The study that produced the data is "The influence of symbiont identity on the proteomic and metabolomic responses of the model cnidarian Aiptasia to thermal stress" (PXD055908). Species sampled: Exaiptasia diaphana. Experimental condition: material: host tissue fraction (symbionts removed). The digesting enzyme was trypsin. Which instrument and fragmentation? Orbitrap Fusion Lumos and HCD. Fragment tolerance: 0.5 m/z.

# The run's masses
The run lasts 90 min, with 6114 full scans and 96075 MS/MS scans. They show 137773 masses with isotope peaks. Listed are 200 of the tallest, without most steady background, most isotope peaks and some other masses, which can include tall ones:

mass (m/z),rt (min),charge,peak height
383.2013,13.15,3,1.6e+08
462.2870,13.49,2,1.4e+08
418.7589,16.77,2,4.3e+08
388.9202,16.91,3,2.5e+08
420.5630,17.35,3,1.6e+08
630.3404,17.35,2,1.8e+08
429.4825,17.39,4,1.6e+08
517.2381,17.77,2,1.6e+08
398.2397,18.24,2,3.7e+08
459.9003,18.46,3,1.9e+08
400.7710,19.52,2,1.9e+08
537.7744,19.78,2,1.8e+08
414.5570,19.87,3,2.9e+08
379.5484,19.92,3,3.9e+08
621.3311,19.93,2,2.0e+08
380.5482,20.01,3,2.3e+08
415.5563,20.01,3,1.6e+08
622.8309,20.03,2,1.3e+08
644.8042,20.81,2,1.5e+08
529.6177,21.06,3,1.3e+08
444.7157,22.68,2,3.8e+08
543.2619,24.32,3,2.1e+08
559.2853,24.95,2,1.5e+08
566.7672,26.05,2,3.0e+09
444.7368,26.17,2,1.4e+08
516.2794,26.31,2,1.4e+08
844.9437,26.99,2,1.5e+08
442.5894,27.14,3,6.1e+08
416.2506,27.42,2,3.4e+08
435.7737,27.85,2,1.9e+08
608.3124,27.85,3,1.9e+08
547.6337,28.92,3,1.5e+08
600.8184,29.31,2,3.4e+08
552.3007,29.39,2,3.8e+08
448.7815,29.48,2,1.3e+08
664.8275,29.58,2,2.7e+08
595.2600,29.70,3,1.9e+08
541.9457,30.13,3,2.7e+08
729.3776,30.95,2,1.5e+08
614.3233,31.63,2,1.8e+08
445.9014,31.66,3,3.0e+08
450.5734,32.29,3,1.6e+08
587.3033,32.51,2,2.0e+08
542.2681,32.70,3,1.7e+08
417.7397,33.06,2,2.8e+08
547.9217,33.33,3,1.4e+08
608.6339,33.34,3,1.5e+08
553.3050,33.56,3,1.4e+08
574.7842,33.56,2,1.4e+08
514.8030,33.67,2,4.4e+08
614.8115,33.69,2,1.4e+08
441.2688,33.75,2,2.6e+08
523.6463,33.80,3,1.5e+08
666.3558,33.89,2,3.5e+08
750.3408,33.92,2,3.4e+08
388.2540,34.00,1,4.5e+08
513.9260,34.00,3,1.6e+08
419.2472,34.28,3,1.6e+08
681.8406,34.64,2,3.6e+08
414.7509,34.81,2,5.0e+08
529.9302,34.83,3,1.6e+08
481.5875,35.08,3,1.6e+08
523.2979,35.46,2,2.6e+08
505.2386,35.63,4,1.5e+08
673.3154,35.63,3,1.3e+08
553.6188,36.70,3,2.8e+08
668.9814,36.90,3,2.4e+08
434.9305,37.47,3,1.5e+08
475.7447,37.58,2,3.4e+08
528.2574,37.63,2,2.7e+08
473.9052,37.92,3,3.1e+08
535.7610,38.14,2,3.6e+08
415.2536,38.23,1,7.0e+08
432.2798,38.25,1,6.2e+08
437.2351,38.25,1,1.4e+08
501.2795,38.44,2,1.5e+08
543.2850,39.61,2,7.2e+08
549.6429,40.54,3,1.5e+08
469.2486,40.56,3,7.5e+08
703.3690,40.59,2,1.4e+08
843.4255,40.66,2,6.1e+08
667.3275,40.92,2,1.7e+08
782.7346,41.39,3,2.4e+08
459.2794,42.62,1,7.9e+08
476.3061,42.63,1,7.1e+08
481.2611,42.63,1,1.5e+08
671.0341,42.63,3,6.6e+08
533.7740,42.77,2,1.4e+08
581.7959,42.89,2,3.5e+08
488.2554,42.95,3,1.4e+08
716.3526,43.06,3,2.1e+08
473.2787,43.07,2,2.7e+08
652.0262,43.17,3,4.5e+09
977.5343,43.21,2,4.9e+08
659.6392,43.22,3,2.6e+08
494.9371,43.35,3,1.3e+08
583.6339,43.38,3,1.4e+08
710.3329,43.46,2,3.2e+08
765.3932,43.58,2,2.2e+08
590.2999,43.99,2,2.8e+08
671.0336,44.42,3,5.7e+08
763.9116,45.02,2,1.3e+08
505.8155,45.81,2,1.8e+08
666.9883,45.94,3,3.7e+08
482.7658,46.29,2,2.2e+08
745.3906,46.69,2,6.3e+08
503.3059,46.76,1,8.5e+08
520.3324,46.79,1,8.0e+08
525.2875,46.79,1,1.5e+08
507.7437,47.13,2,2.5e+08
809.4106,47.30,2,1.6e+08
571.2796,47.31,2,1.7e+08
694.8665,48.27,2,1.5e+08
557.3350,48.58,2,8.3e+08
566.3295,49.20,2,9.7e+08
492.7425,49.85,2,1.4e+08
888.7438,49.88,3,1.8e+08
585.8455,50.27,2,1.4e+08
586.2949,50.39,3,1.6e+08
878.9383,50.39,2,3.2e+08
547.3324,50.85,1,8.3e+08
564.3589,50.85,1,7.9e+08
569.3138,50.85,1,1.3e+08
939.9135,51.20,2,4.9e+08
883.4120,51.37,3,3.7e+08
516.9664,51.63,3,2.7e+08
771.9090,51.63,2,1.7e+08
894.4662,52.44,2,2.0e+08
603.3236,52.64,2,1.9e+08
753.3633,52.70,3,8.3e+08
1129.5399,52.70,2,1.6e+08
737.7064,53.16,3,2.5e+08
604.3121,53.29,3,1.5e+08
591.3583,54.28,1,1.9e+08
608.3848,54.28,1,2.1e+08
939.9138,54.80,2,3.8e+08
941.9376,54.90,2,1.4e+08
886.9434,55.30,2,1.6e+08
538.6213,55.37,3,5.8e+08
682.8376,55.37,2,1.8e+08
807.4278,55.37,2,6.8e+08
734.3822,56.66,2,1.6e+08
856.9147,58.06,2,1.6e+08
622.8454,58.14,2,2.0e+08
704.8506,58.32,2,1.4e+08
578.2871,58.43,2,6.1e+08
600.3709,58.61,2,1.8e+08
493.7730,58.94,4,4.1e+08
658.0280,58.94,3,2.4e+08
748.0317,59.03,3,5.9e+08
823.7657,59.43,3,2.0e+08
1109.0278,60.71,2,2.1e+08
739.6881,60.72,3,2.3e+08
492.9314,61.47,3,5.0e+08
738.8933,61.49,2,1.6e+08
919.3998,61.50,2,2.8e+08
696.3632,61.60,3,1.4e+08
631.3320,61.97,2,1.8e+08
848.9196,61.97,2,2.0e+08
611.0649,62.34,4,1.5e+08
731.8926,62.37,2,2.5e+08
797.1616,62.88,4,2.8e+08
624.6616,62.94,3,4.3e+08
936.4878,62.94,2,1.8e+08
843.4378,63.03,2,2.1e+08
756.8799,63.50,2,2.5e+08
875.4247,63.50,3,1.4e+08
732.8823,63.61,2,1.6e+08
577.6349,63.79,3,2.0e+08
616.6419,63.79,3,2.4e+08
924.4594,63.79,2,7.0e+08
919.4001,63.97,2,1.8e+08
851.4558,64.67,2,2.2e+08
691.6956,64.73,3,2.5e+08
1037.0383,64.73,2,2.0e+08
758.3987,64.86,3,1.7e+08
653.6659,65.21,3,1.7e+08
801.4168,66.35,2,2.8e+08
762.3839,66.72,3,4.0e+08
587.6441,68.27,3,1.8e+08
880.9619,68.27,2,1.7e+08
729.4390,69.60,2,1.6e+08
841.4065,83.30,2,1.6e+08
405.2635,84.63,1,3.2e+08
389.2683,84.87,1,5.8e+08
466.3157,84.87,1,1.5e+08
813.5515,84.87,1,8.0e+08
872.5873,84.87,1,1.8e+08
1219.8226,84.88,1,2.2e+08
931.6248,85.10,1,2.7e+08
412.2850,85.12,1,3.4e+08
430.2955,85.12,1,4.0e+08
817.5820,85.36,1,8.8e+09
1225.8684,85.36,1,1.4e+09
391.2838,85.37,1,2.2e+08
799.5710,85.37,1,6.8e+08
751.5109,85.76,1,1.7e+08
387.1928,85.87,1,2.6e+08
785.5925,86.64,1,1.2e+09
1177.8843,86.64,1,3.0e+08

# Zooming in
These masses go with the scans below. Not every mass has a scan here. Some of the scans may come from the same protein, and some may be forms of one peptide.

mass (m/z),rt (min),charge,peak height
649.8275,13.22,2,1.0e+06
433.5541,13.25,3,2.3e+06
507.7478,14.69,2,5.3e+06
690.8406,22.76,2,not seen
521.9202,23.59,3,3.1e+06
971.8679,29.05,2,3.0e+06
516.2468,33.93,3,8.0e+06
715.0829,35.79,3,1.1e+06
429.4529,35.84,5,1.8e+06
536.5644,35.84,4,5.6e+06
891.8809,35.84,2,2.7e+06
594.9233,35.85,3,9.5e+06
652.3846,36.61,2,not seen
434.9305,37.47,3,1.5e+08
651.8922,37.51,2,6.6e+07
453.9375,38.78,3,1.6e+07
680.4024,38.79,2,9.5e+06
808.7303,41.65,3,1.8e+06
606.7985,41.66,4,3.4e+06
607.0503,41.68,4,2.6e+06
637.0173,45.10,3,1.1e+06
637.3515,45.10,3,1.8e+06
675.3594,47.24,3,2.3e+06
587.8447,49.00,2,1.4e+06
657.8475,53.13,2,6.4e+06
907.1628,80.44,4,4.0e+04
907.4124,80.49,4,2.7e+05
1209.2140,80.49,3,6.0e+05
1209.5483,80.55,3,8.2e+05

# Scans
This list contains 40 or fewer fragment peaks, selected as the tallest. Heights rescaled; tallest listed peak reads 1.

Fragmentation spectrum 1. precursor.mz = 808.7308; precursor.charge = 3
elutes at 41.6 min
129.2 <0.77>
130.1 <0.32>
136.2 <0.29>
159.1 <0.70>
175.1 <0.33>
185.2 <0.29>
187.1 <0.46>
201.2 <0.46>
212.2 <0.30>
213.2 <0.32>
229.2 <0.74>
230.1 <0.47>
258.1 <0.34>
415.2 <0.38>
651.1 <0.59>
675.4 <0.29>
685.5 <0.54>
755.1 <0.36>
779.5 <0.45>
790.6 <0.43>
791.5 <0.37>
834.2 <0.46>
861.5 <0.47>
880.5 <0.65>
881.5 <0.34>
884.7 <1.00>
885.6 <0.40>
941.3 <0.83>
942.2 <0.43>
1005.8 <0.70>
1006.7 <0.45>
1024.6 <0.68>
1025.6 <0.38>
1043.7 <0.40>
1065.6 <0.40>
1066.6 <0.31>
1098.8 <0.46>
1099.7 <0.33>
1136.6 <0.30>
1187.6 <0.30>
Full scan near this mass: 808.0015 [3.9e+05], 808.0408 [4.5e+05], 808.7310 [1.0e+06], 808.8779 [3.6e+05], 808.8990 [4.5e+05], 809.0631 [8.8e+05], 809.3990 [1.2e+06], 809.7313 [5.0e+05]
Fragment ions: 175.1 [y1], 779.5 [y6], 880.5 [y7], 1065.6 [y9], 1136.6 [y10], 755.1 [y13^2], 790.6 [y14^2], 834.2 [y15^2], 884.7 [y16^2], 941.3 [y17^2], 1005.8 [y18^2], 1098.8 [y19^2], 229.2 [b2], 415.2 [b3], 136.2 [y2-18^2], 212.2 [b2-17], 201.2 [a2], 159.1 [immonium W], 881.5 [y7 M+1], 1066.6 [y9 M+1]
First choice: NNWEITSAKEDAGKTTLEFNR
Confidence: confident
Protein: DOMON domain-containing protein (A0A913WZZ9)

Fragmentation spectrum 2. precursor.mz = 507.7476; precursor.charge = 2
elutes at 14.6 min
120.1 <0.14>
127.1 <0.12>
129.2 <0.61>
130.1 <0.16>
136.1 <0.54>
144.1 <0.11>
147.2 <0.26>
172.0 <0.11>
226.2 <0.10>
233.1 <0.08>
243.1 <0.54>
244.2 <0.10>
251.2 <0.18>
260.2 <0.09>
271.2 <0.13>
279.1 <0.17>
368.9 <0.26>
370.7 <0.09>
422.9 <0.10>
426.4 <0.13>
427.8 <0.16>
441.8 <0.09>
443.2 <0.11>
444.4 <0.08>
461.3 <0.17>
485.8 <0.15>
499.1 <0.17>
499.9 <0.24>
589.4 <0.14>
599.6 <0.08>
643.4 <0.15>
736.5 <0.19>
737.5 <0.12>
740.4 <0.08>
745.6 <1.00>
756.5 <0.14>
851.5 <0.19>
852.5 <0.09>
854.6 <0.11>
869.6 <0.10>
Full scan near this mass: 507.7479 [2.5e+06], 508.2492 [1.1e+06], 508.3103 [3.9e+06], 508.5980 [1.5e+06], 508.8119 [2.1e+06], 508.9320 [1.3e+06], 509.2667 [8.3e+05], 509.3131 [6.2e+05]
Fragment ions: 147.2 [y1], 461.3 [y4], 589.4 [y5], 736.5 [y6], 851.5 [y7], 279.1 [b2], 129.2 [y1-18], 243.1 [y2-18], 251.2 [a2], 368.9 [y6^2 or b6-18^2], 426.4 [b3 or y7^2], 499.1 [p-18^2], 120.1 [immonium F], 852.5 [y7 M+1]
First choice: YDFKEANK
Confidence: confident
Protein: ZP domain-containing protein (A0A913XQT1)

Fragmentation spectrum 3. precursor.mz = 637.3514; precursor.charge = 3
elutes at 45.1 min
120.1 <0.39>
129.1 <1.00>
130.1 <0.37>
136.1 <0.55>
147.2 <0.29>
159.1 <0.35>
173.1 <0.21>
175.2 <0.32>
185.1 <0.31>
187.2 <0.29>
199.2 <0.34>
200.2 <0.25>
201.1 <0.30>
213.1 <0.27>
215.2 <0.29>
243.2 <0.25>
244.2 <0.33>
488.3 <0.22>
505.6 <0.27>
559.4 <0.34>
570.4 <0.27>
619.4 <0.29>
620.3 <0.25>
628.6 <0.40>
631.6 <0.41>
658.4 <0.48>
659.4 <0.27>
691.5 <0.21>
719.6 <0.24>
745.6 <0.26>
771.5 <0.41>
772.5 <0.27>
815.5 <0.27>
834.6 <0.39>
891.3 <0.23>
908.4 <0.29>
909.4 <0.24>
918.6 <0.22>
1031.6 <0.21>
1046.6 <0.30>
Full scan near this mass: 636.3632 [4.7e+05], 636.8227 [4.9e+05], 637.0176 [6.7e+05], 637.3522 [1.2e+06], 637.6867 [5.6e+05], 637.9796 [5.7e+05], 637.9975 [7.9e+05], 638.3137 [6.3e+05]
Fragment ions: 175.2 [y1], 488.3 [y4], 559.4 [y5], 658.4 [y6], 771.5 [y7], 505.6 [y9^2], 619.4 [y11^2], 719.6 [y13^2], 834.6 [y15^2], 891.3 [y16^2], 659.4 [y6 M+1], 772.5 [y7 M+1]
First choice: KLTEAEIDTHLVAIAER with an M+1 precursor
Confidence: confident
Protein: Proteasome subunit alpha type (A0A913X7I6)

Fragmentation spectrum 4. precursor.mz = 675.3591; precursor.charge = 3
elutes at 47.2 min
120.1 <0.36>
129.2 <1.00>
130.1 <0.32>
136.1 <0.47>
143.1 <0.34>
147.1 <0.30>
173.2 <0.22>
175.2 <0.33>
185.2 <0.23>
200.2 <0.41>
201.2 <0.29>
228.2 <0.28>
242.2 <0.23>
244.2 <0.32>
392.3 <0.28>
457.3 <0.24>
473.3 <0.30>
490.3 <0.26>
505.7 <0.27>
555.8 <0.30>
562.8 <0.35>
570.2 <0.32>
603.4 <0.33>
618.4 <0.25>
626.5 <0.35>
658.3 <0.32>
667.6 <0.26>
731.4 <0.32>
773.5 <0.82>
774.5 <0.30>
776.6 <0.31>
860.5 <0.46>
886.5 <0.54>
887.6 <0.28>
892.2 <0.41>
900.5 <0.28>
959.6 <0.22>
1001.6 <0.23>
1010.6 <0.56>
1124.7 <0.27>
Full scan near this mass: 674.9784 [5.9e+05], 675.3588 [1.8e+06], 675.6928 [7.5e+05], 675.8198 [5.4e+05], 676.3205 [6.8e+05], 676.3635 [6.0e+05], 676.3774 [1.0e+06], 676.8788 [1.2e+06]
Fragment ions: 490.3 [y4], 603.4 [y5], 773.5 [y7], 886.5 [y8], 1124.7 [y10], 562.8 [y10^2], 892.2 [y16^2], 242.2 [b2], 900.5 [b8], 1001.6 [b9], 570.2 [b10^2], 626.5 [b11^2], 774.5 [y7 M+1], 887.6 [y8 M+1]
First choice: KLTEAEIDTHLVAIAERD
Confidence: fairly confident
Protein: Proteasome subunit alpha type (A0A913X7I6)

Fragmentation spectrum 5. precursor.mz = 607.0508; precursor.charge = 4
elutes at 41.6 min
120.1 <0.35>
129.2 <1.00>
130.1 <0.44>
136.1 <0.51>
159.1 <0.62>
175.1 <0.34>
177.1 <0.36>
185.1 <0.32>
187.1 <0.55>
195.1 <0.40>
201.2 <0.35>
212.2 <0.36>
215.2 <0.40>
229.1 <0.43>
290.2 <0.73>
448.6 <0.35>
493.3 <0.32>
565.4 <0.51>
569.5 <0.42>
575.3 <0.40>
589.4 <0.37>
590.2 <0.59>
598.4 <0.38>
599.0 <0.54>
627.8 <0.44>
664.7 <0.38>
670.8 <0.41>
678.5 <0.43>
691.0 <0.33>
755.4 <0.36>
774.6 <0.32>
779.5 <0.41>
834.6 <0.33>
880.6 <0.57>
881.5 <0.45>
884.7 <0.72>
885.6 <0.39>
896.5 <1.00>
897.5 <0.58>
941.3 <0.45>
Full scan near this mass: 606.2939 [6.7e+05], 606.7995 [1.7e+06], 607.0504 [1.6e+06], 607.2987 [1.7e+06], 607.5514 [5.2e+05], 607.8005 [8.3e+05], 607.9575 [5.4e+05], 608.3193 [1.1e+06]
Fragment ions: 175.1 [y1], 565.4 [y4], 678.5 [y5], 779.5 [y6], 880.6 [y7], 691.0 [y12^2], 884.7 [y16^2], 941.3 [y17^2], 229.1 [b2], 201.2 [a2], 120.1 [immonium F], 159.1 [immonium W]
First choice: NNWEITSAKEDAGKTTLEFNR with an M+1 precursor
Confidence: confident
Protein: DOMON domain-containing protein (A0A913WZZ9)

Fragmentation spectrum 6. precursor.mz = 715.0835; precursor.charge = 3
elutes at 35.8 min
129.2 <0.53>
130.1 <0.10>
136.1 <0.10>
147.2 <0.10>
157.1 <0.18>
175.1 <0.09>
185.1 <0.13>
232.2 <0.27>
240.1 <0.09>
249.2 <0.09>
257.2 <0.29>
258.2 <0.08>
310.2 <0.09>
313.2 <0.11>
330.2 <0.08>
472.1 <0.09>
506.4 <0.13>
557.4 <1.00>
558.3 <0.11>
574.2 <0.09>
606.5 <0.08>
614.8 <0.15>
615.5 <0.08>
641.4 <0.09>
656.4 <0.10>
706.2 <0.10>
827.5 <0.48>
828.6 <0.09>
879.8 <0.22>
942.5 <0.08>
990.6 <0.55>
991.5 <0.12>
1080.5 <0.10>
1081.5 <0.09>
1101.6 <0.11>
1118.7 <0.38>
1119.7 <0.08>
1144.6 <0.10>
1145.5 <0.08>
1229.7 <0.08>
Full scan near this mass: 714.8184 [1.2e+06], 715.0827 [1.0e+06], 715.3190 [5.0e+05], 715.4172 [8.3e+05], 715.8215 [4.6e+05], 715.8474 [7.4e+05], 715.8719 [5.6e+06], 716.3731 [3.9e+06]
Fragment ions: 147.2 [y1], 310.2 [y2], 506.4 [y4], 879.8 [y15^2], 641.4 [b12^2], 129.2 [y1-18], 240.1 [b3-18], 990.6 [b18-18^2 or b18-17^2], 136.1 [immonium Y]
First choice: SGIKPVTLIKEDVKEPVYK
Confidence: fairly confident
Protein: DOMON domain-containing protein (A0A913WZZ9)

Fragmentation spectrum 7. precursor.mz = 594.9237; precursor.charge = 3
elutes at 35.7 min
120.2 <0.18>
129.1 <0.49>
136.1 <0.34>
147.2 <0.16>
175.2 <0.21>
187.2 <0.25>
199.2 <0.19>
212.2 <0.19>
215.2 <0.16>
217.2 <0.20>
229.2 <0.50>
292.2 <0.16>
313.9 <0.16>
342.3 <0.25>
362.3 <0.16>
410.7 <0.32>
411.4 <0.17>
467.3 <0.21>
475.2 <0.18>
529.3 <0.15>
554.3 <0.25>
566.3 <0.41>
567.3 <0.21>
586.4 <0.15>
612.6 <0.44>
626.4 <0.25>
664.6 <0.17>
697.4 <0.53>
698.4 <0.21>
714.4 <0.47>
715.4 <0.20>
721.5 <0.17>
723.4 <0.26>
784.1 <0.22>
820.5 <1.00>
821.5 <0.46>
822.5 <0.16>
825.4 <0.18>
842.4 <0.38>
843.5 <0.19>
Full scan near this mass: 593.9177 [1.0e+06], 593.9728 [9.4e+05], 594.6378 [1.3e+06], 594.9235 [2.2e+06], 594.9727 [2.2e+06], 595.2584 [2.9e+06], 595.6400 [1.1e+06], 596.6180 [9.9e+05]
Fragment ions: 175.2 [y1], 467.3 [y3], 554.3 [y4], 714.4 [y5], 842.4 [y6], 566.3 [b5], 697.4 [b6], 825.4 [y6-17], 120.2 [immonium F], 136.1 [immonium Y], 698.4 [b6 M+1], 715.4 [y5 M+1], 843.5 [y6 M+1]
First choice: EHEAVMPFQC[+57.0215]SYER
Confidence: confident
Protein: ZP domain-containing protein (A0A913XQT1)

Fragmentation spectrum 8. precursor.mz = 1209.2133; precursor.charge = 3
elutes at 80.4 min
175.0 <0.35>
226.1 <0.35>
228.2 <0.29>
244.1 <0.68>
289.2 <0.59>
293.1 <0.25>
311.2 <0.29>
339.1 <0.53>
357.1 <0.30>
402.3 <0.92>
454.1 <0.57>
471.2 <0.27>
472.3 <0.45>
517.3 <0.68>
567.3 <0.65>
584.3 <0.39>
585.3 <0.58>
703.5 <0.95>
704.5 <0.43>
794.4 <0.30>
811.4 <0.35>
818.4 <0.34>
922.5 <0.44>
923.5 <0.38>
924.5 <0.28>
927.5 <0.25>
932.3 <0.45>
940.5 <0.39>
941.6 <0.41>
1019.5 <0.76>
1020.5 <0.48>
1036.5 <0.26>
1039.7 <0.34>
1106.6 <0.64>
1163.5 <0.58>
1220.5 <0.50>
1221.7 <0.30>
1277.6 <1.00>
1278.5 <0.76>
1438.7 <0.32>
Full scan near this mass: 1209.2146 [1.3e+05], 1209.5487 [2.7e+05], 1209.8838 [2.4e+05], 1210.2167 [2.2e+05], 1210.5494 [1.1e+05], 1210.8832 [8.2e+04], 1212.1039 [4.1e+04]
Fragment ions: 175.0 [y1], 289.2 [y2], 402.3 [y3], 517.3 [y4], 703.5 [y5], 818.4 [y6], 932.3 [y7], 1019.5 [y8], 1106.6 [y9], 1163.5 [y10], 1220.5 [y11], 1277.6 [y12], 244.1 [b2], 357.1 [b3], 472.3 [b4], 585.3 [b5], 293.1 [b5^2], 940.5 [b8], 471.2 [b8^2], 226.1 [b2-18], 567.3 [b5-18], 922.5 [b8-18], 1036.5 [b9-17], 704.5 [y5 M+1], 1020.5 [y8 M+1], 1221.7 [y11 M+1], 1278.5 [y12 M+1]
First choice: ENIDLQNIIDKVQTEFQC[+57.0215]C[+57.0215]GGGSSNDWDINR
Confidence: confident
Protein: Tetraspanin (A0A913XAW4)

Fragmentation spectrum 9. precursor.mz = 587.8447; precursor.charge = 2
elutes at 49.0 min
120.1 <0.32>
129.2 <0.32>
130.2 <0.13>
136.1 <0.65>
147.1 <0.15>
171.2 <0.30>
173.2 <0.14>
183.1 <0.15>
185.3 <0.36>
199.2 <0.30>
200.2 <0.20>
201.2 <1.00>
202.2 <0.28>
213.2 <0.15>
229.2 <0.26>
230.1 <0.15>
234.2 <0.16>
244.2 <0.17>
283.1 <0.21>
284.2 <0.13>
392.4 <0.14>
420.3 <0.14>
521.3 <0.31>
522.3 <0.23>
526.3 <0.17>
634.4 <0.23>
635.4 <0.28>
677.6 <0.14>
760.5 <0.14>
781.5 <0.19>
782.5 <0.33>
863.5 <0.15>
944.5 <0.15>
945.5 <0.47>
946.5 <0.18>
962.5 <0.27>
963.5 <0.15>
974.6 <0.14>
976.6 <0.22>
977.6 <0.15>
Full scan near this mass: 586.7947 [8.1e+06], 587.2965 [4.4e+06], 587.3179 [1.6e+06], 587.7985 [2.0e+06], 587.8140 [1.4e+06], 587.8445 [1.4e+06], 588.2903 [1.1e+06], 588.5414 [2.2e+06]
Fragment ions: 147.1 [y1], 244.2 [y2], 677.6 [y6], 863.5 [y8], 976.6 [y9], 199.2 [b2], 129.2 [y1-18], 171.2 [a2], 120.1 [immonium F], 977.6 [y9 M+1]
First choice: VVLSVNAFTPK
Confidence: confident
Protein: ZP domain-containing protein (A0A913XQT1)

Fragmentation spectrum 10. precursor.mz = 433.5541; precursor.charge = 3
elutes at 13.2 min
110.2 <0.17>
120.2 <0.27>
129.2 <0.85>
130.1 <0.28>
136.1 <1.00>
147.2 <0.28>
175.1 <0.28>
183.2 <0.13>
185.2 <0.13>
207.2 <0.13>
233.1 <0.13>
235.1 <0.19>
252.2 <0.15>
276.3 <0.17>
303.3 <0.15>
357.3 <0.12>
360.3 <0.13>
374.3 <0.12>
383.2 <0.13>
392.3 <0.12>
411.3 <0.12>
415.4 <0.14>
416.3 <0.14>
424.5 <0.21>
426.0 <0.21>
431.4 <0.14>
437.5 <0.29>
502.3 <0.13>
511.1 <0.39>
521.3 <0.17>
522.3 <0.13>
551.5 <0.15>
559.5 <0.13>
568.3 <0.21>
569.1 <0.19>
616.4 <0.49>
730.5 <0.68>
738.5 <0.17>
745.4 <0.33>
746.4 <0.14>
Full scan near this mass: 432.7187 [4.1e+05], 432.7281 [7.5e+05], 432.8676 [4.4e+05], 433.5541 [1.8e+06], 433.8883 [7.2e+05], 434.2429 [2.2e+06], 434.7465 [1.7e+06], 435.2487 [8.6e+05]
Fragment ions: 175.1 [y1], 303.3 [y2], 431.4 [y3], 616.4 [y5], 745.4 [y6], 437.5 [y7^2], 511.1 [y8^2], 568.3 [y9^2], 426.0 [b7-18^2 or b3], 120.2 [immonium F], 136.1 [immonium Y], 746.4 [y6 M+1]
First choice: YDFKEANKQR
Confidence: confident
Protein: ZP domain-containing protein (A0A913XQT1)

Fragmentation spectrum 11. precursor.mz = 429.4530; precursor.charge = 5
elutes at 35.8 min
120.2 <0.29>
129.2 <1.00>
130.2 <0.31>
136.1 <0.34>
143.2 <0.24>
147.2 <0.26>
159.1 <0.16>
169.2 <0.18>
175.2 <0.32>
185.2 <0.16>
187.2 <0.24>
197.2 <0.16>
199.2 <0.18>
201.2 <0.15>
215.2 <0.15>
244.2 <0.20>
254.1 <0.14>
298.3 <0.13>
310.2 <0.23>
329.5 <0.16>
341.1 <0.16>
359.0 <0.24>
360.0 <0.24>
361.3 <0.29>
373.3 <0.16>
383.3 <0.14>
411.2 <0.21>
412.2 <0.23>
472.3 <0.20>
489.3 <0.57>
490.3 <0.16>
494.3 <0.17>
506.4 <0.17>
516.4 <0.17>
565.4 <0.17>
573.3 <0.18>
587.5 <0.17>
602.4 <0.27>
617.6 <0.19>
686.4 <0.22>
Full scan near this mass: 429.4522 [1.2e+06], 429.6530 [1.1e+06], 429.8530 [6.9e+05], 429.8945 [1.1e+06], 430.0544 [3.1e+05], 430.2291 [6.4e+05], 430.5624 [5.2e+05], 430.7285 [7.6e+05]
Same neutral mass as scan 6, in a different charge state and at about the same time. The peaks in common include scan 6's y1, y2 and y4.
Fragment ions: 147.2 [y1], 310.2 [y2], 506.4 [y4], 129.2 [y1-18], 565.4 [b6-17], 489.3 [y8^2 or y4-17], 136.1 [immonium Y]
First choice: SGIKPVTLIKEDVKEPVYK
Confidence: fairly confident
Protein: DOMON domain-containing protein (A0A913WZZ9)

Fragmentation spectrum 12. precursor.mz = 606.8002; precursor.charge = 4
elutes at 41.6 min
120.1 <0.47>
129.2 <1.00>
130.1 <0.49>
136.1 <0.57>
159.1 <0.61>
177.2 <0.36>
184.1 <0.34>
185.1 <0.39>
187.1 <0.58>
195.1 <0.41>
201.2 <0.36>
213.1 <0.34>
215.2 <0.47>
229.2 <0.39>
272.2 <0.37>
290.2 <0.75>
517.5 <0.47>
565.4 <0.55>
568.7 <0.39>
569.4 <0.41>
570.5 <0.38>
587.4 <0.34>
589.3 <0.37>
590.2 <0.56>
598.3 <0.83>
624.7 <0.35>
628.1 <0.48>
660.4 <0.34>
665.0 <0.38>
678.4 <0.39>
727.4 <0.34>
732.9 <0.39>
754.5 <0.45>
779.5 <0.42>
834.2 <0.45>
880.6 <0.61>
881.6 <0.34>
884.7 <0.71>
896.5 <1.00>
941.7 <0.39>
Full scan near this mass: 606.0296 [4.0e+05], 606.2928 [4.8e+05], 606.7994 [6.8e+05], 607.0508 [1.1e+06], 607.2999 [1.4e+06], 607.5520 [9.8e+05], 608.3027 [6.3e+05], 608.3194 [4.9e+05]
The same neutral mass as scan 1, in a different charge state and at about the same time. The peaks in common include scan 1's b2, y6, y7, y15^2 and y16^2.
Fragment ions: 565.4 [y4], 678.4 [y5], 779.5 [y6], 880.6 [y7], 834.2 [y15^2], 884.7 [y16^2], 229.2 [b2], 587.4 [b10^2], 201.2 [a2], 120.1 [immonium F], 159.1 [immonium W], 881.6 [y7 M+1]
First choice: NNWEITSAKEDAGKTTLEFNR
Confidence: confident
Protein: DOMON domain-containing protein (A0A913WZZ9)

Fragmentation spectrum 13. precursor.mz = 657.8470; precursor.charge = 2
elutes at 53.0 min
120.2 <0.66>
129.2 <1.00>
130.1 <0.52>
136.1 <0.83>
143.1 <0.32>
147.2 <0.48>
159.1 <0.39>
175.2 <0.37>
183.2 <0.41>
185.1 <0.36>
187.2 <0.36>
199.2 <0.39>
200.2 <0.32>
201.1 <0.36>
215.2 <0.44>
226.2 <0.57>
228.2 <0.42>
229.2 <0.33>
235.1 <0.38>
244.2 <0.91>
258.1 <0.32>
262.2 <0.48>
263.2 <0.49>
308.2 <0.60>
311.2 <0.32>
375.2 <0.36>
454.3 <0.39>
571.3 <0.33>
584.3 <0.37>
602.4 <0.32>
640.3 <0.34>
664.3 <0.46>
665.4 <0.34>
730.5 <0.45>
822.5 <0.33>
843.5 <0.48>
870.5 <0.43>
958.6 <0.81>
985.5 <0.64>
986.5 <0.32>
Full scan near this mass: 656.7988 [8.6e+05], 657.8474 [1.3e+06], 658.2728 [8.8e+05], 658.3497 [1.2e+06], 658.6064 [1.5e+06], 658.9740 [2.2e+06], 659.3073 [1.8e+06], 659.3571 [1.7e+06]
Fragment ions: 147.2 [y1], 262.2 [y2], 375.2 [y3], 602.4 [y5], 730.5 [y6], 843.5 [y7], 958.6 [y8], 244.2 [b2], 226.2 [b2-18]
First choice: ENIDLQNIIDK
Confidence: confident
Protein: Tetraspanin (A0A913XAW4)

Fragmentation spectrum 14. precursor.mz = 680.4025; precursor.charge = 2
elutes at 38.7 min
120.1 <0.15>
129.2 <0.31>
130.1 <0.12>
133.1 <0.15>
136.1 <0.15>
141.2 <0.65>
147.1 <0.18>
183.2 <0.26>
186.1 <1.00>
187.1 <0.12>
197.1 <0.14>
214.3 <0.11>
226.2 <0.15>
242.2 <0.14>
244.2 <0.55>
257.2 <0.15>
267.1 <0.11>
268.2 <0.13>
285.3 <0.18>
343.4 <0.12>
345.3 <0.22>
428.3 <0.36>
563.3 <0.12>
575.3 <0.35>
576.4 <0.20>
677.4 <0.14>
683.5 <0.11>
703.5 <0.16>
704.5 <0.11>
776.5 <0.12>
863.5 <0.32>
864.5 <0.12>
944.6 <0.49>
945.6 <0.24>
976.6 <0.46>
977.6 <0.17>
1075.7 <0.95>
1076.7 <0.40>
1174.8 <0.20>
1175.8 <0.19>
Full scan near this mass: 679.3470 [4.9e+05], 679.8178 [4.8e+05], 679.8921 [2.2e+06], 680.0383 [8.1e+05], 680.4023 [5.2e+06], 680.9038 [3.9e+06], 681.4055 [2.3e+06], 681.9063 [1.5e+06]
Relative to scan 9, the neutral mass is about 185.12 Da heavier. Shared peaks include that scan's y1, y2, y6, y8 and y9.
Fragment ions: 147.1 [y1], 244.2 [y2], 345.3 [y3], 563.3 [y5], 677.4 [y6], 776.5 [y7], 863.5 [y8], 976.6 [y9], 1075.7 [y10], 1174.8 [y11], 186.1 [b1], 285.3 [b2], 683.5 [b6], 129.2 [y1-18], 226.2 [y2-18], 267.1 [b2-18], 268.2 [b2-17], 257.2 [a2], 120.1 [immonium F], 864.5 [y8 M+1], 977.6 [y9 M+1], 1076.7 [y10 M+1]
First choice: [+57.0215]-KVVLSVNAFTPK
Confidence: fairly confident
Protein: ZP domain-containing protein (A0A913XQT1)

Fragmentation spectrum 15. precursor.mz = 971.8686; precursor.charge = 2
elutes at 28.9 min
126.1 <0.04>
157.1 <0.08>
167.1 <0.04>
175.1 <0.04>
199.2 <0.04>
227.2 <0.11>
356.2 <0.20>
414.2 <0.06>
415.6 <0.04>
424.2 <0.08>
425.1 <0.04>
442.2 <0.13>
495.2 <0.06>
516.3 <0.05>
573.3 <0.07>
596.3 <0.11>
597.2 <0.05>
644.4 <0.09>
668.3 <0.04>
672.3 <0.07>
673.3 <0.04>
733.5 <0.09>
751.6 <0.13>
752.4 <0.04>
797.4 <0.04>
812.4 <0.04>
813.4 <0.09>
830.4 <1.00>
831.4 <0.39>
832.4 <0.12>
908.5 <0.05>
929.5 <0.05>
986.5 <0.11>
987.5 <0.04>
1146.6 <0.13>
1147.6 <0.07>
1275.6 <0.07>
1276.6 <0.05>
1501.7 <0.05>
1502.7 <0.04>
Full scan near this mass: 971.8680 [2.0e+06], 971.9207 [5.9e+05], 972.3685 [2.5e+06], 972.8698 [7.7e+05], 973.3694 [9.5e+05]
Fragment ions: 175.1 [y1], 495.2 [y3], 596.3 [y4], 733.5 [y5], 830.4 [y6], 929.5 [y7], 986.5 [y8], 1146.6 [y9], 1275.6 [y10], 1501.7 [y12], 751.6 [y12^2], 442.2 [b5], 668.3 [b7], 797.4 [b8], 157.1 [y1-18], 812.4 [y6-18], 813.4 [y6-17], 424.2 [b5-18], 414.2 [a5], 597.2 [y4 M+1], 831.4 [y6 M+1], 987.5 [y8 M+1], 1147.6 [y9 M+1], 1276.6 [y10 M+1], 1502.7 [y12 M+1]
First choice: C[+39.9949]GGPSPEEC[+57.0215]GVPHTC[+57.0215]C[+57.0215]R
Confidence: leaning
Protein: Tetraspanin (A0A913XAW4), if the peptide is right

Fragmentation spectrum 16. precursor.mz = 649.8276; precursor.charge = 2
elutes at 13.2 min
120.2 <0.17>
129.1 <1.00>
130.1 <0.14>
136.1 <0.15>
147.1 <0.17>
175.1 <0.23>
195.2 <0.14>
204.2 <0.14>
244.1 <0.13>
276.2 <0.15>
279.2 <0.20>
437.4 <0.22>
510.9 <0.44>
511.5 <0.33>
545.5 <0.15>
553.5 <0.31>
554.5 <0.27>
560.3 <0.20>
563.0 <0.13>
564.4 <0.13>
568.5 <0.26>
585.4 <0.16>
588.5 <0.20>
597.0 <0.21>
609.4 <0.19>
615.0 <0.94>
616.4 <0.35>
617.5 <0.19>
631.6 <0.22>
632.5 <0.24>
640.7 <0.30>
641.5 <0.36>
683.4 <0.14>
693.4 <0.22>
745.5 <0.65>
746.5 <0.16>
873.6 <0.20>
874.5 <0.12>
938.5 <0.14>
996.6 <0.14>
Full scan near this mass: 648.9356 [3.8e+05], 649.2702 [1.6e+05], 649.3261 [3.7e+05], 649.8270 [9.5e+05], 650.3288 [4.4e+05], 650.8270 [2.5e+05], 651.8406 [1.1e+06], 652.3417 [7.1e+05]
The same neutral mass as scan 10, at another charge and at about the same time. Recurring here: that scan's y1, y5, y6, y7^2, y8^2 and y9^2.
Fragment ions: 175.1 [y1], 545.5 [y4], 616.4 [y5], 745.5 [y6], 873.6 [y7], 437.4 [y7^2], 510.9 [y8^2], 568.5 [y9^2], 279.2 [b2], 683.4 [b5], 996.6 [b8], 563.0 [b9^2], 640.7 [p-18^2], 120.2 [immonium F], 617.5 [y5 M+1], 746.5 [y6 M+1], 874.5 [y7 M+1]
First choice: YDFKEANKQR
Confidence: confident
Protein: ZP domain-containing protein (A0A913XQT1)

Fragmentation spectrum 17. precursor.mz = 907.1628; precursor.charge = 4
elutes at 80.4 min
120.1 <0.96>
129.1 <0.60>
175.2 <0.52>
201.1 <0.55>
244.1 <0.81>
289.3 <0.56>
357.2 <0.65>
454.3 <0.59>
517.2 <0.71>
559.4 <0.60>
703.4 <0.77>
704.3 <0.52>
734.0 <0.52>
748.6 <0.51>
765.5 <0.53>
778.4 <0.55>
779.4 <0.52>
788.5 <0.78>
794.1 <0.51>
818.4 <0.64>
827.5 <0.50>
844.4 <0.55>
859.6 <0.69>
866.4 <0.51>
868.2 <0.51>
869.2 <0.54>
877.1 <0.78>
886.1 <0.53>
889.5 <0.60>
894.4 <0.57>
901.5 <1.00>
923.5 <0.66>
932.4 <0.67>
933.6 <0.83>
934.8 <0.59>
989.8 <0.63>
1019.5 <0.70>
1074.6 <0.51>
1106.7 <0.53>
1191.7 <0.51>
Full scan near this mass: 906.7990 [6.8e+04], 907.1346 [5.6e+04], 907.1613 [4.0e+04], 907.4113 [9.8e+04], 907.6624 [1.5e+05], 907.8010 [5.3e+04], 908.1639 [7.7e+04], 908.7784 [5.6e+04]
Same neutral mass as scan 8, in a different charge state and at about the same time. Recurring here: scan 8's b3, y1, y2, y4, y5, y6, y7 and y8.
Fragment ions: 175.2 [y1], 289.3 [y2], 517.2 [y4], 703.4 [y5], 818.4 [y6], 932.4 [y7], 1019.5 [y8], 244.1 [b2], 357.2 [b3], 827.5 [b7], 120.1 [immonium F]
First choice: ENIDLQNIIDKVQTEFQC[+57.0215]C[+57.0215]GGGSSNDWDINR
Confidence: fairly confident
Protein: Tetraspanin (A0A913XAW4)

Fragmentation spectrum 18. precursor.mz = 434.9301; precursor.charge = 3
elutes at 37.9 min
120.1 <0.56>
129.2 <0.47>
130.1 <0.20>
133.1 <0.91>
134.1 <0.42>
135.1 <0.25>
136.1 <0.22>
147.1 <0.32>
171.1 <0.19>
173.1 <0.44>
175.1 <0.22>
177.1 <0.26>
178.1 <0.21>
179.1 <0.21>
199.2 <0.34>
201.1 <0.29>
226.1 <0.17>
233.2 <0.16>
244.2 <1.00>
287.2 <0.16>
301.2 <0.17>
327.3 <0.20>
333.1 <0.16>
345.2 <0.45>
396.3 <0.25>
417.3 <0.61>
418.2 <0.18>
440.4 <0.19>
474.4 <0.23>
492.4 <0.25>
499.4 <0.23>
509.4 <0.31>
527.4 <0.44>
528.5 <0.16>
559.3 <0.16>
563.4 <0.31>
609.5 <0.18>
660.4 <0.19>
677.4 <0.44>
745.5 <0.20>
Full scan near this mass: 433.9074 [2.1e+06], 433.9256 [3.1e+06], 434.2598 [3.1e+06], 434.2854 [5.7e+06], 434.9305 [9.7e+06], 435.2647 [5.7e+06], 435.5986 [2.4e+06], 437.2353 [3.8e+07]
Against scan 14, this peptide measures about 57.02 Da lighter. Recurring here: scan 14's y1, y2, y3, y5 and y6.
Fragment ions: 147.1 [y1], 244.2 [y2], 345.2 [y3], 173.1 [y3^2], 492.4 [y4], 563.4 [y5], 677.4 [y6], 327.3 [b3], 440.4 [b4], 527.4 [b5], 129.2 [y1-18], 474.4 [y4-18], 660.4 [y6-17], 509.4 [b5-18], 609.5 [b6-17], 499.4 [a5], 120.1 [immonium F], 528.5 [b5 M+1]
First choice: KVVLSVNAFTPK
Confidence: confident
Protein: ZP domain-containing protein (A0A913XQT1)

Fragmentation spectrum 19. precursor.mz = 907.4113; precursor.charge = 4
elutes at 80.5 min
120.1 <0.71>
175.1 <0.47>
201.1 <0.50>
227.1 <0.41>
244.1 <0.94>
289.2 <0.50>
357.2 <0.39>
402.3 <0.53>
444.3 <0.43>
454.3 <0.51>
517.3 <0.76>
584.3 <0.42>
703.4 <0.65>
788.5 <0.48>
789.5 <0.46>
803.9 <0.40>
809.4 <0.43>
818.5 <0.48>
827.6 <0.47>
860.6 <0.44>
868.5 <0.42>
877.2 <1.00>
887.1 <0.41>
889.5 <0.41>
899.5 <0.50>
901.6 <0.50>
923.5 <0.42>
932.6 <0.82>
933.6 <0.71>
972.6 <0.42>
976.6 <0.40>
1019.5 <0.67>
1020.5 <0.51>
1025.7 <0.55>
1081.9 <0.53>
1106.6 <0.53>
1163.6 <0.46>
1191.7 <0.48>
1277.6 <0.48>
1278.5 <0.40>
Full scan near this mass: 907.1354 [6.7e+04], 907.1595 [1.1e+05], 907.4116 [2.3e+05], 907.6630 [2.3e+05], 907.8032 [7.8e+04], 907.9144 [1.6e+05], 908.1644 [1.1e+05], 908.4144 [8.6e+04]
Fragment ions: 175.1 [y1], 289.2 [y2], 402.3 [y3], 517.3 [y4], 703.4 [y5], 818.5 [y6], 932.6 [y7], 1019.5 [y8], 1106.6 [y9], 1163.6 [y10], 1277.6 [y12], 244.1 [b2], 357.2 [b3], 827.6 [b7], 227.1 [b2-17], 454.3 [b4-18], 809.4 [b7-18], 923.5 [b8-17], 120.1 [immonium F], 1020.5 [y8 M+1], 1278.5 [y12 M+1]
First choice: ENIDLQNIIDKVQTEFQC[+57.0215]C[+57.0215]GGGSSNDWDINR with an M+1 precursor
Confidence: fairly confident
Protein: Tetraspanin (A0A913XAW4)

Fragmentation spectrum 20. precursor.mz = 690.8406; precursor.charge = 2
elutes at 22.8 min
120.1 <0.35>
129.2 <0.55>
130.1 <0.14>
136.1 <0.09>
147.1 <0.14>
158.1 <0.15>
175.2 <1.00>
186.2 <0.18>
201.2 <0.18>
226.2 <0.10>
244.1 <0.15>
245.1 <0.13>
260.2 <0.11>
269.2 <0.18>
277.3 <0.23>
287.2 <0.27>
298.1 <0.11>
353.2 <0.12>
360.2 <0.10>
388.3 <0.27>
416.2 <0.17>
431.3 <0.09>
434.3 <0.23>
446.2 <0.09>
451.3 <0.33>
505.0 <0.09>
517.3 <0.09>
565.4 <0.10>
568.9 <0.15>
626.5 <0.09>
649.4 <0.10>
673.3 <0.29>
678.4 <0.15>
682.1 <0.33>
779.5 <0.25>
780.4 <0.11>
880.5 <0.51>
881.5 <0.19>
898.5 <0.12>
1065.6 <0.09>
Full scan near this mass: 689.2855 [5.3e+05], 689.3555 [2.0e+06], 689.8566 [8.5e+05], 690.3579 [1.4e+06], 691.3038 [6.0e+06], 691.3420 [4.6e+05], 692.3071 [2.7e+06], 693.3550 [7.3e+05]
Compared with scan 1, this peptide measures about 1043.50 Da lighter. The peaks in common include that scan's y1, y6, y7 and y9.
Fragment ions: 175.2 [y1], 565.4 [y4], 678.4 [y5], 779.5 [y6], 880.5 [y7], 505.0 [y8^2], 1065.6 [y9], 568.9 [y10^2], 626.5 [y11^2], 245.1 [b2], 158.1 [y1-17], 298.1 [b3-18], 682.1 [p-18^2], 120.1 [immonium F], 780.4 [y6 M+1], 881.5 [y7 M+1]
First choice: EDAGKTTLEFNR
Confidence: confident
Protein: DOMON domain-containing protein (A0A913WZZ9)

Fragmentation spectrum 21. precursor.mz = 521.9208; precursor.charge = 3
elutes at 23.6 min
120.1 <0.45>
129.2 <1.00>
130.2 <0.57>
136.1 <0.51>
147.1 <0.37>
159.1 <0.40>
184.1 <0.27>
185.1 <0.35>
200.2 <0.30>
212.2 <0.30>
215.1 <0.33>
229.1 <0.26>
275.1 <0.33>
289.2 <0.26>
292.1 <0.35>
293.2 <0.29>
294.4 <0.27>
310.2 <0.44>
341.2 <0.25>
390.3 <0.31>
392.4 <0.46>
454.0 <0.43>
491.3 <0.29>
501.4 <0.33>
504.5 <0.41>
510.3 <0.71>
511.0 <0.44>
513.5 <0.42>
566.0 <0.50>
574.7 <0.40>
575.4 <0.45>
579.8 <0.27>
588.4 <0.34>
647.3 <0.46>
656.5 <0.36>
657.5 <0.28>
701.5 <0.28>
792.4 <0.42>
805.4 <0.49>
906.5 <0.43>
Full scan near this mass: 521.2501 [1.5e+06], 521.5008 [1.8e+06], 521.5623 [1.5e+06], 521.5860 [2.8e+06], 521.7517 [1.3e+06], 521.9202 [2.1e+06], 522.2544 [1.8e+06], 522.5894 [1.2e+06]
Fragment ions: 147.1 [y1], 275.1 [y3], 390.3 [y4], 647.3 [y6], 805.4 [y8], 906.5 [y9], 454.0 [y9^2], 510.3 [y10^2], 574.7 [y11^2], 229.1 [b2], 129.2 [y1-18], 159.1 [immonium W]
First choice: NNWEITSAKEDAGK with an M+1 precursor
Confidence: confident
Protein: DOMON domain-containing protein (A0A913WZZ9)

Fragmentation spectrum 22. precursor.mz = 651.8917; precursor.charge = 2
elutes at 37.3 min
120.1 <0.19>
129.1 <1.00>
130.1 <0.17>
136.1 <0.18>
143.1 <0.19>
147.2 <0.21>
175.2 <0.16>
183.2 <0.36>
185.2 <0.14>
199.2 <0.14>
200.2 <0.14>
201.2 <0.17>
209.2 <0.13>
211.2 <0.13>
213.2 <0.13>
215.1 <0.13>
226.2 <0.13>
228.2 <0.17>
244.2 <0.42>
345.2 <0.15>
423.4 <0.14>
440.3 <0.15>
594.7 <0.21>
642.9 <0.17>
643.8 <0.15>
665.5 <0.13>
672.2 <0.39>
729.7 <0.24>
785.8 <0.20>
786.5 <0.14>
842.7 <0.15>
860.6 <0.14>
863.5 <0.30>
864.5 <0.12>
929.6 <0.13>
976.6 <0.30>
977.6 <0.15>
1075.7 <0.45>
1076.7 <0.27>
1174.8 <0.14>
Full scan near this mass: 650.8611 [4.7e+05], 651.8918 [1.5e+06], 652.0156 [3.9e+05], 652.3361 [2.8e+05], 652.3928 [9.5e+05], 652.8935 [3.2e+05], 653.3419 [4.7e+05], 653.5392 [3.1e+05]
The same neutral mass as scan 18, in a different charge state. Shared peaks include scan 18's b4, y1, y2 and y3.
Fragment ions: 147.2 [y1], 244.2 [y2], 345.2 [y3], 863.5 [y8], 976.6 [y9], 1075.7 [y10], 1174.8 [y11], 228.2 [b2], 440.3 [b4], 129.1 [y1-18], 226.2 [y2-18], 211.2 [b2-17], 200.2 [a2], 423.4 [b4-17 or y8-18^2], 642.9 [p-18^2], 120.1 [immonium F], 864.5 [y8 M+1], 977.6 [y9 M+1], 1076.7 [y10 M+1]
First choice: KVVLSVNAFTPK
Confidence: confident
Protein: ZP domain-containing protein (A0A913XQT1)

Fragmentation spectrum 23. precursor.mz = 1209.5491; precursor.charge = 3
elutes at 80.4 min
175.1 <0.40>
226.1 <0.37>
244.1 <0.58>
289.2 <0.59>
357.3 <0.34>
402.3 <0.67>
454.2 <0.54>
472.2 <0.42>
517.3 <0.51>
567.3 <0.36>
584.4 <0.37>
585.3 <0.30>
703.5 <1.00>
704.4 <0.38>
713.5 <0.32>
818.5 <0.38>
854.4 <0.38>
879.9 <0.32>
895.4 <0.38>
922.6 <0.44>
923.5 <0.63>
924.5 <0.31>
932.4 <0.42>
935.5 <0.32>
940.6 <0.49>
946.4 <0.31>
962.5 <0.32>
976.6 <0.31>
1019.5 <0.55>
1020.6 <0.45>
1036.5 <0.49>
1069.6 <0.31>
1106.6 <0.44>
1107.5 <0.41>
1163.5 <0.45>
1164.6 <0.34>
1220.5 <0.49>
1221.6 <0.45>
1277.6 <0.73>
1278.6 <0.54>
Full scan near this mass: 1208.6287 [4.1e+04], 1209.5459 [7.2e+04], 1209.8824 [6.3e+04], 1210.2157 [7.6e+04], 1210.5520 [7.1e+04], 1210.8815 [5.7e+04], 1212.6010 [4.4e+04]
Fragment ions: 175.1 [y1], 289.2 [y2], 402.3 [y3], 517.3 [y4], 703.5 [y5], 818.5 [y6], 932.4 [y7], 1019.5 [y8], 1106.6 [y9], 1163.5 [y10], 1220.5 [y11], 1277.6 [y12], 244.1 [b2], 357.3 [b3], 472.2 [b4], 713.5 [b6], 940.6 [b8], 226.1 [b2-18], 567.3 [b5-18], 922.6 [b8-18], 704.4 [y5 M+1], 1020.6 [y8 M+1], 1164.6 [y10 M+1], 1221.6 [y11 M+1], 1278.6 [y12 M+1]
First choice: ENIDLQNIIDKVQTEFQC[+57.0215]C[+57.0215]GGGSSNDWDINR with an M+1 precursor
Confidence: confident
Protein: Tetraspanin (A0A913XAW4)

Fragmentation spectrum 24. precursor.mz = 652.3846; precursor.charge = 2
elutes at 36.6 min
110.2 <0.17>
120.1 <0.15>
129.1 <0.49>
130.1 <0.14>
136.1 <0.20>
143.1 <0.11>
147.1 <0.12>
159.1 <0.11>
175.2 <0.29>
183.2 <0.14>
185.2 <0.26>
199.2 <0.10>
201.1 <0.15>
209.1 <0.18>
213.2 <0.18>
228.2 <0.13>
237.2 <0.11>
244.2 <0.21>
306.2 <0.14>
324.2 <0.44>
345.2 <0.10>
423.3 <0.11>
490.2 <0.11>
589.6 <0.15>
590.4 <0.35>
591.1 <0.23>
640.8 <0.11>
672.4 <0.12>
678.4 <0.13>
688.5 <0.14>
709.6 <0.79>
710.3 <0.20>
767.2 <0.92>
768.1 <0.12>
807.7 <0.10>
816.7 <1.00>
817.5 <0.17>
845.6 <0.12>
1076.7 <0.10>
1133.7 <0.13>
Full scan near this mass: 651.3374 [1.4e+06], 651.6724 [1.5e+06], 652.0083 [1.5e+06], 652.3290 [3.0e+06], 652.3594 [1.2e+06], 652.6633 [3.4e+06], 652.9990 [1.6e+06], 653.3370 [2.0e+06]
Compared with scan 22, this peptide measures about 0.99 Da heavier. Shared peaks include that scan's b2, y1, y2 and y3.
Fragment ions: 147.1 [y1], 244.2 [y2], 345.2 [y3], 678.4 [y6], 1076.7 [y10], 228.2 [b2], 129.1 [y1-18], 423.3 [b4-17], 120.1 [immonium F]
First choice: KVVLSVN[+0.9840]AFTPK
Confidence: leaning
Protein: ZP domain-containing protein (A0A913XQT1), if the peptide is right

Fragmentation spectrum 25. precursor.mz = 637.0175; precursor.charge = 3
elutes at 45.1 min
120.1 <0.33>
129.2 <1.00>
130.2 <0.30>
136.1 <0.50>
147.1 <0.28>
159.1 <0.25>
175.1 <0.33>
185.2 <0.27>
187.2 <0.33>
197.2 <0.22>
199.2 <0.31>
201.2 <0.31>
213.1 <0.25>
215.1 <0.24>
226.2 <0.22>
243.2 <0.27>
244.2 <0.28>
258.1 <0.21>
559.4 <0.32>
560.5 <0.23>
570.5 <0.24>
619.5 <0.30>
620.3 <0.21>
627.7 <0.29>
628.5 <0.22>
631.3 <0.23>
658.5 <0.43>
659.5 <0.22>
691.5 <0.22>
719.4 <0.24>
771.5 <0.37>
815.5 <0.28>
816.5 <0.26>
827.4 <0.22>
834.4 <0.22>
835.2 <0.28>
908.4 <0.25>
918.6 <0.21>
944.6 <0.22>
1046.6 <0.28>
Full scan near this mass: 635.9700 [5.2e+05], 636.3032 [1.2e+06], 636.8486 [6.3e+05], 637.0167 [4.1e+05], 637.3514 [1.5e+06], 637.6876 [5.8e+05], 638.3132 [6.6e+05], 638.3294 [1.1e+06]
Compared with scan 4, this peptide measures about 115.02 Da lighter. Moved by the same mass, divided by the ion's charge: that scan's y7 to 658.5 (y6 here), y8 to 771.5 (y7 here), y16^2 to 834.4 (y15^2 here).
Fragment ions: 175.1 [y1], 559.4 [y5], 658.5 [y6], 771.5 [y7], 908.4 [y8], 619.5 [y11^2], 719.4 [y13^2], 834.4 [y15^2], 631.3 [p-18^3], 659.5 [y6 M+1]
First choice: KLTEAEIDTHLVAIAER
Confidence: confident
Protein: Proteasome subunit alpha type (A0A913X7I6)

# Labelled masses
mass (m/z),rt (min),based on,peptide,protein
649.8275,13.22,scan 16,YDFKEANKQR,ZP domain-containing protein (A0A913XQT1)
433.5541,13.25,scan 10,YDFKEANKQR,ZP domain-containing protein (A0A913XQT1)
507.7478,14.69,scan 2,YDFKEANK,ZP domain-containing protein (A0A913XQT1)
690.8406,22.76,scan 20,EDAGKTTLEFNR,DOMON domain-containing protein (A0A913WZZ9)
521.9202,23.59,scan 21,NNWEITSAKEDAGK with an M+1 precursor,DOMON domain-containing protein (A0A913WZZ9)
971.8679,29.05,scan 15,C[+39.9949]GGPSPEEC[+57.0215]GVPHTC[+57.0215]C[+57.0215]R (uncertain),"Tetraspanin (A0A913XAW4), if the peptide is right"
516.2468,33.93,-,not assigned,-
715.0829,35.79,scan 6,SGIKPVTLIKEDVKEPVYK,DOMON domain-containing protein (A0A913WZZ9)
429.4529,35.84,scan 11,SGIKPVTLIKEDVKEPVYK,DOMON domain-containing protein (A0A913WZZ9)
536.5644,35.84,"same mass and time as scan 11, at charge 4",SGIKPVTLIKEDVKEPVYK,DOMON domain-containing protein (A0A913WZZ9)
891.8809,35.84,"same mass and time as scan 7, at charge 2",EHEAVMPFQC[+57.0215]SYER,ZP domain-containing protein (A0A913XQT1)
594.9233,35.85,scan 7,EHEAVMPFQC[+57.0215]SYER,ZP domain-containing protein (A0A913XQT1)
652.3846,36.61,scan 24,KVVLSVN[+0.9840]AFTPK (uncertain),"ZP domain-containing protein (A0A913XQT1), if the peptide is right"
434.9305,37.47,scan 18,KVVLSVNAFTPK,ZP domain-containing protein (A0A913XQT1)
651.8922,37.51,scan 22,KVVLSVNAFTPK,ZP domain-containing protein (A0A913XQT1)
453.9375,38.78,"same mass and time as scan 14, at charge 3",[+57.0215]-KVVLSVNAFTPK,ZP domain-containing protein (A0A913XQT1)
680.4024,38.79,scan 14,[+57.0215]-KVVLSVNAFTPK,ZP domain-containing protein (A0A913XQT1)
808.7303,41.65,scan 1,NNWEITSAKEDAGKTTLEFNR,DOMON domain-containing protein (A0A913WZZ9)
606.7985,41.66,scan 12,NNWEITSAKEDAGKTTLEFNR,DOMON domain-containing protein (A0A913WZZ9)
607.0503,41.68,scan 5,NNWEITSAKEDAGKTTLEFNR with an M+1 precursor,DOMON domain-containing protein (A0A913WZZ9)
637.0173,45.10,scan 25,KLTEAEIDTHLVAIAER,Proteasome subunit alpha type (A0A913X7I6)
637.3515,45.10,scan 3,KLTEAEIDTHLVAIAER with an M+1 precursor,Proteasome subunit alpha type (A0A913X7I6)
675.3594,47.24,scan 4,KLTEAEIDTHLVAIAERD,Proteasome subunit alpha type (A0A913X7I6)
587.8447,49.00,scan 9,VVLSVNAFTPK,ZP domain-containing protein (A0A913XQT1)
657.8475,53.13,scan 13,ENIDLQNIIDK,Tetraspanin (A0A913XAW4)
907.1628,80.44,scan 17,ENIDLQNIIDKVQTEFQC[+57.0215]C[+57.0215]GGGSSNDWDINR,Tetraspanin (A0A913XAW4)
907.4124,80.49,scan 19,ENIDLQNIIDKVQTEFQC[+57.0215]C[+57.0215]GGGSSNDWDINR with an M+1 precursor,Tetraspanin (A0A913XAW4)
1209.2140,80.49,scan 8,ENIDLQNIIDKVQTEFQC[+57.0215]C[+57.0215]GGGSSNDWDINR,Tetraspanin (A0A913XAW4)
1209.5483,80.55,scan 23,ENIDLQNIIDKVQTEFQC[+57.0215]C[+57.0215]GGGSSNDWDINR with an M+1 precursor,Tetraspanin (A0A913XAW4)

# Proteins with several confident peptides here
- Scans 1, 5, 6, 11, 12, 20 and 21: 4 peptides of DOMON domain-containing protein (A0A913WZZ9). These scans cover residues 113-133 and 184-202 of its 239 residues.
- Scans 2, 7, 9, 10, 14, 16, 18 and 22: 5 peptides of ZP domain-containing protein (A0A913XQT1). These scans cover residues 109-134 and 230-239 of its 367 residues. Scan 24 may belong here too.
- Scans 3, 4 and 25: 2 peptides of Proteasome subunit alpha type (A0A913X7I6). These scans cover residues 229-246 of its 246 residues.
- Scans 8, 13, 17, 19 and 23: 2 peptides of Tetraspanin (A0A913XAW4). These scans cover residues 132-162 of its 280 residues. Scan 15 may belong here too.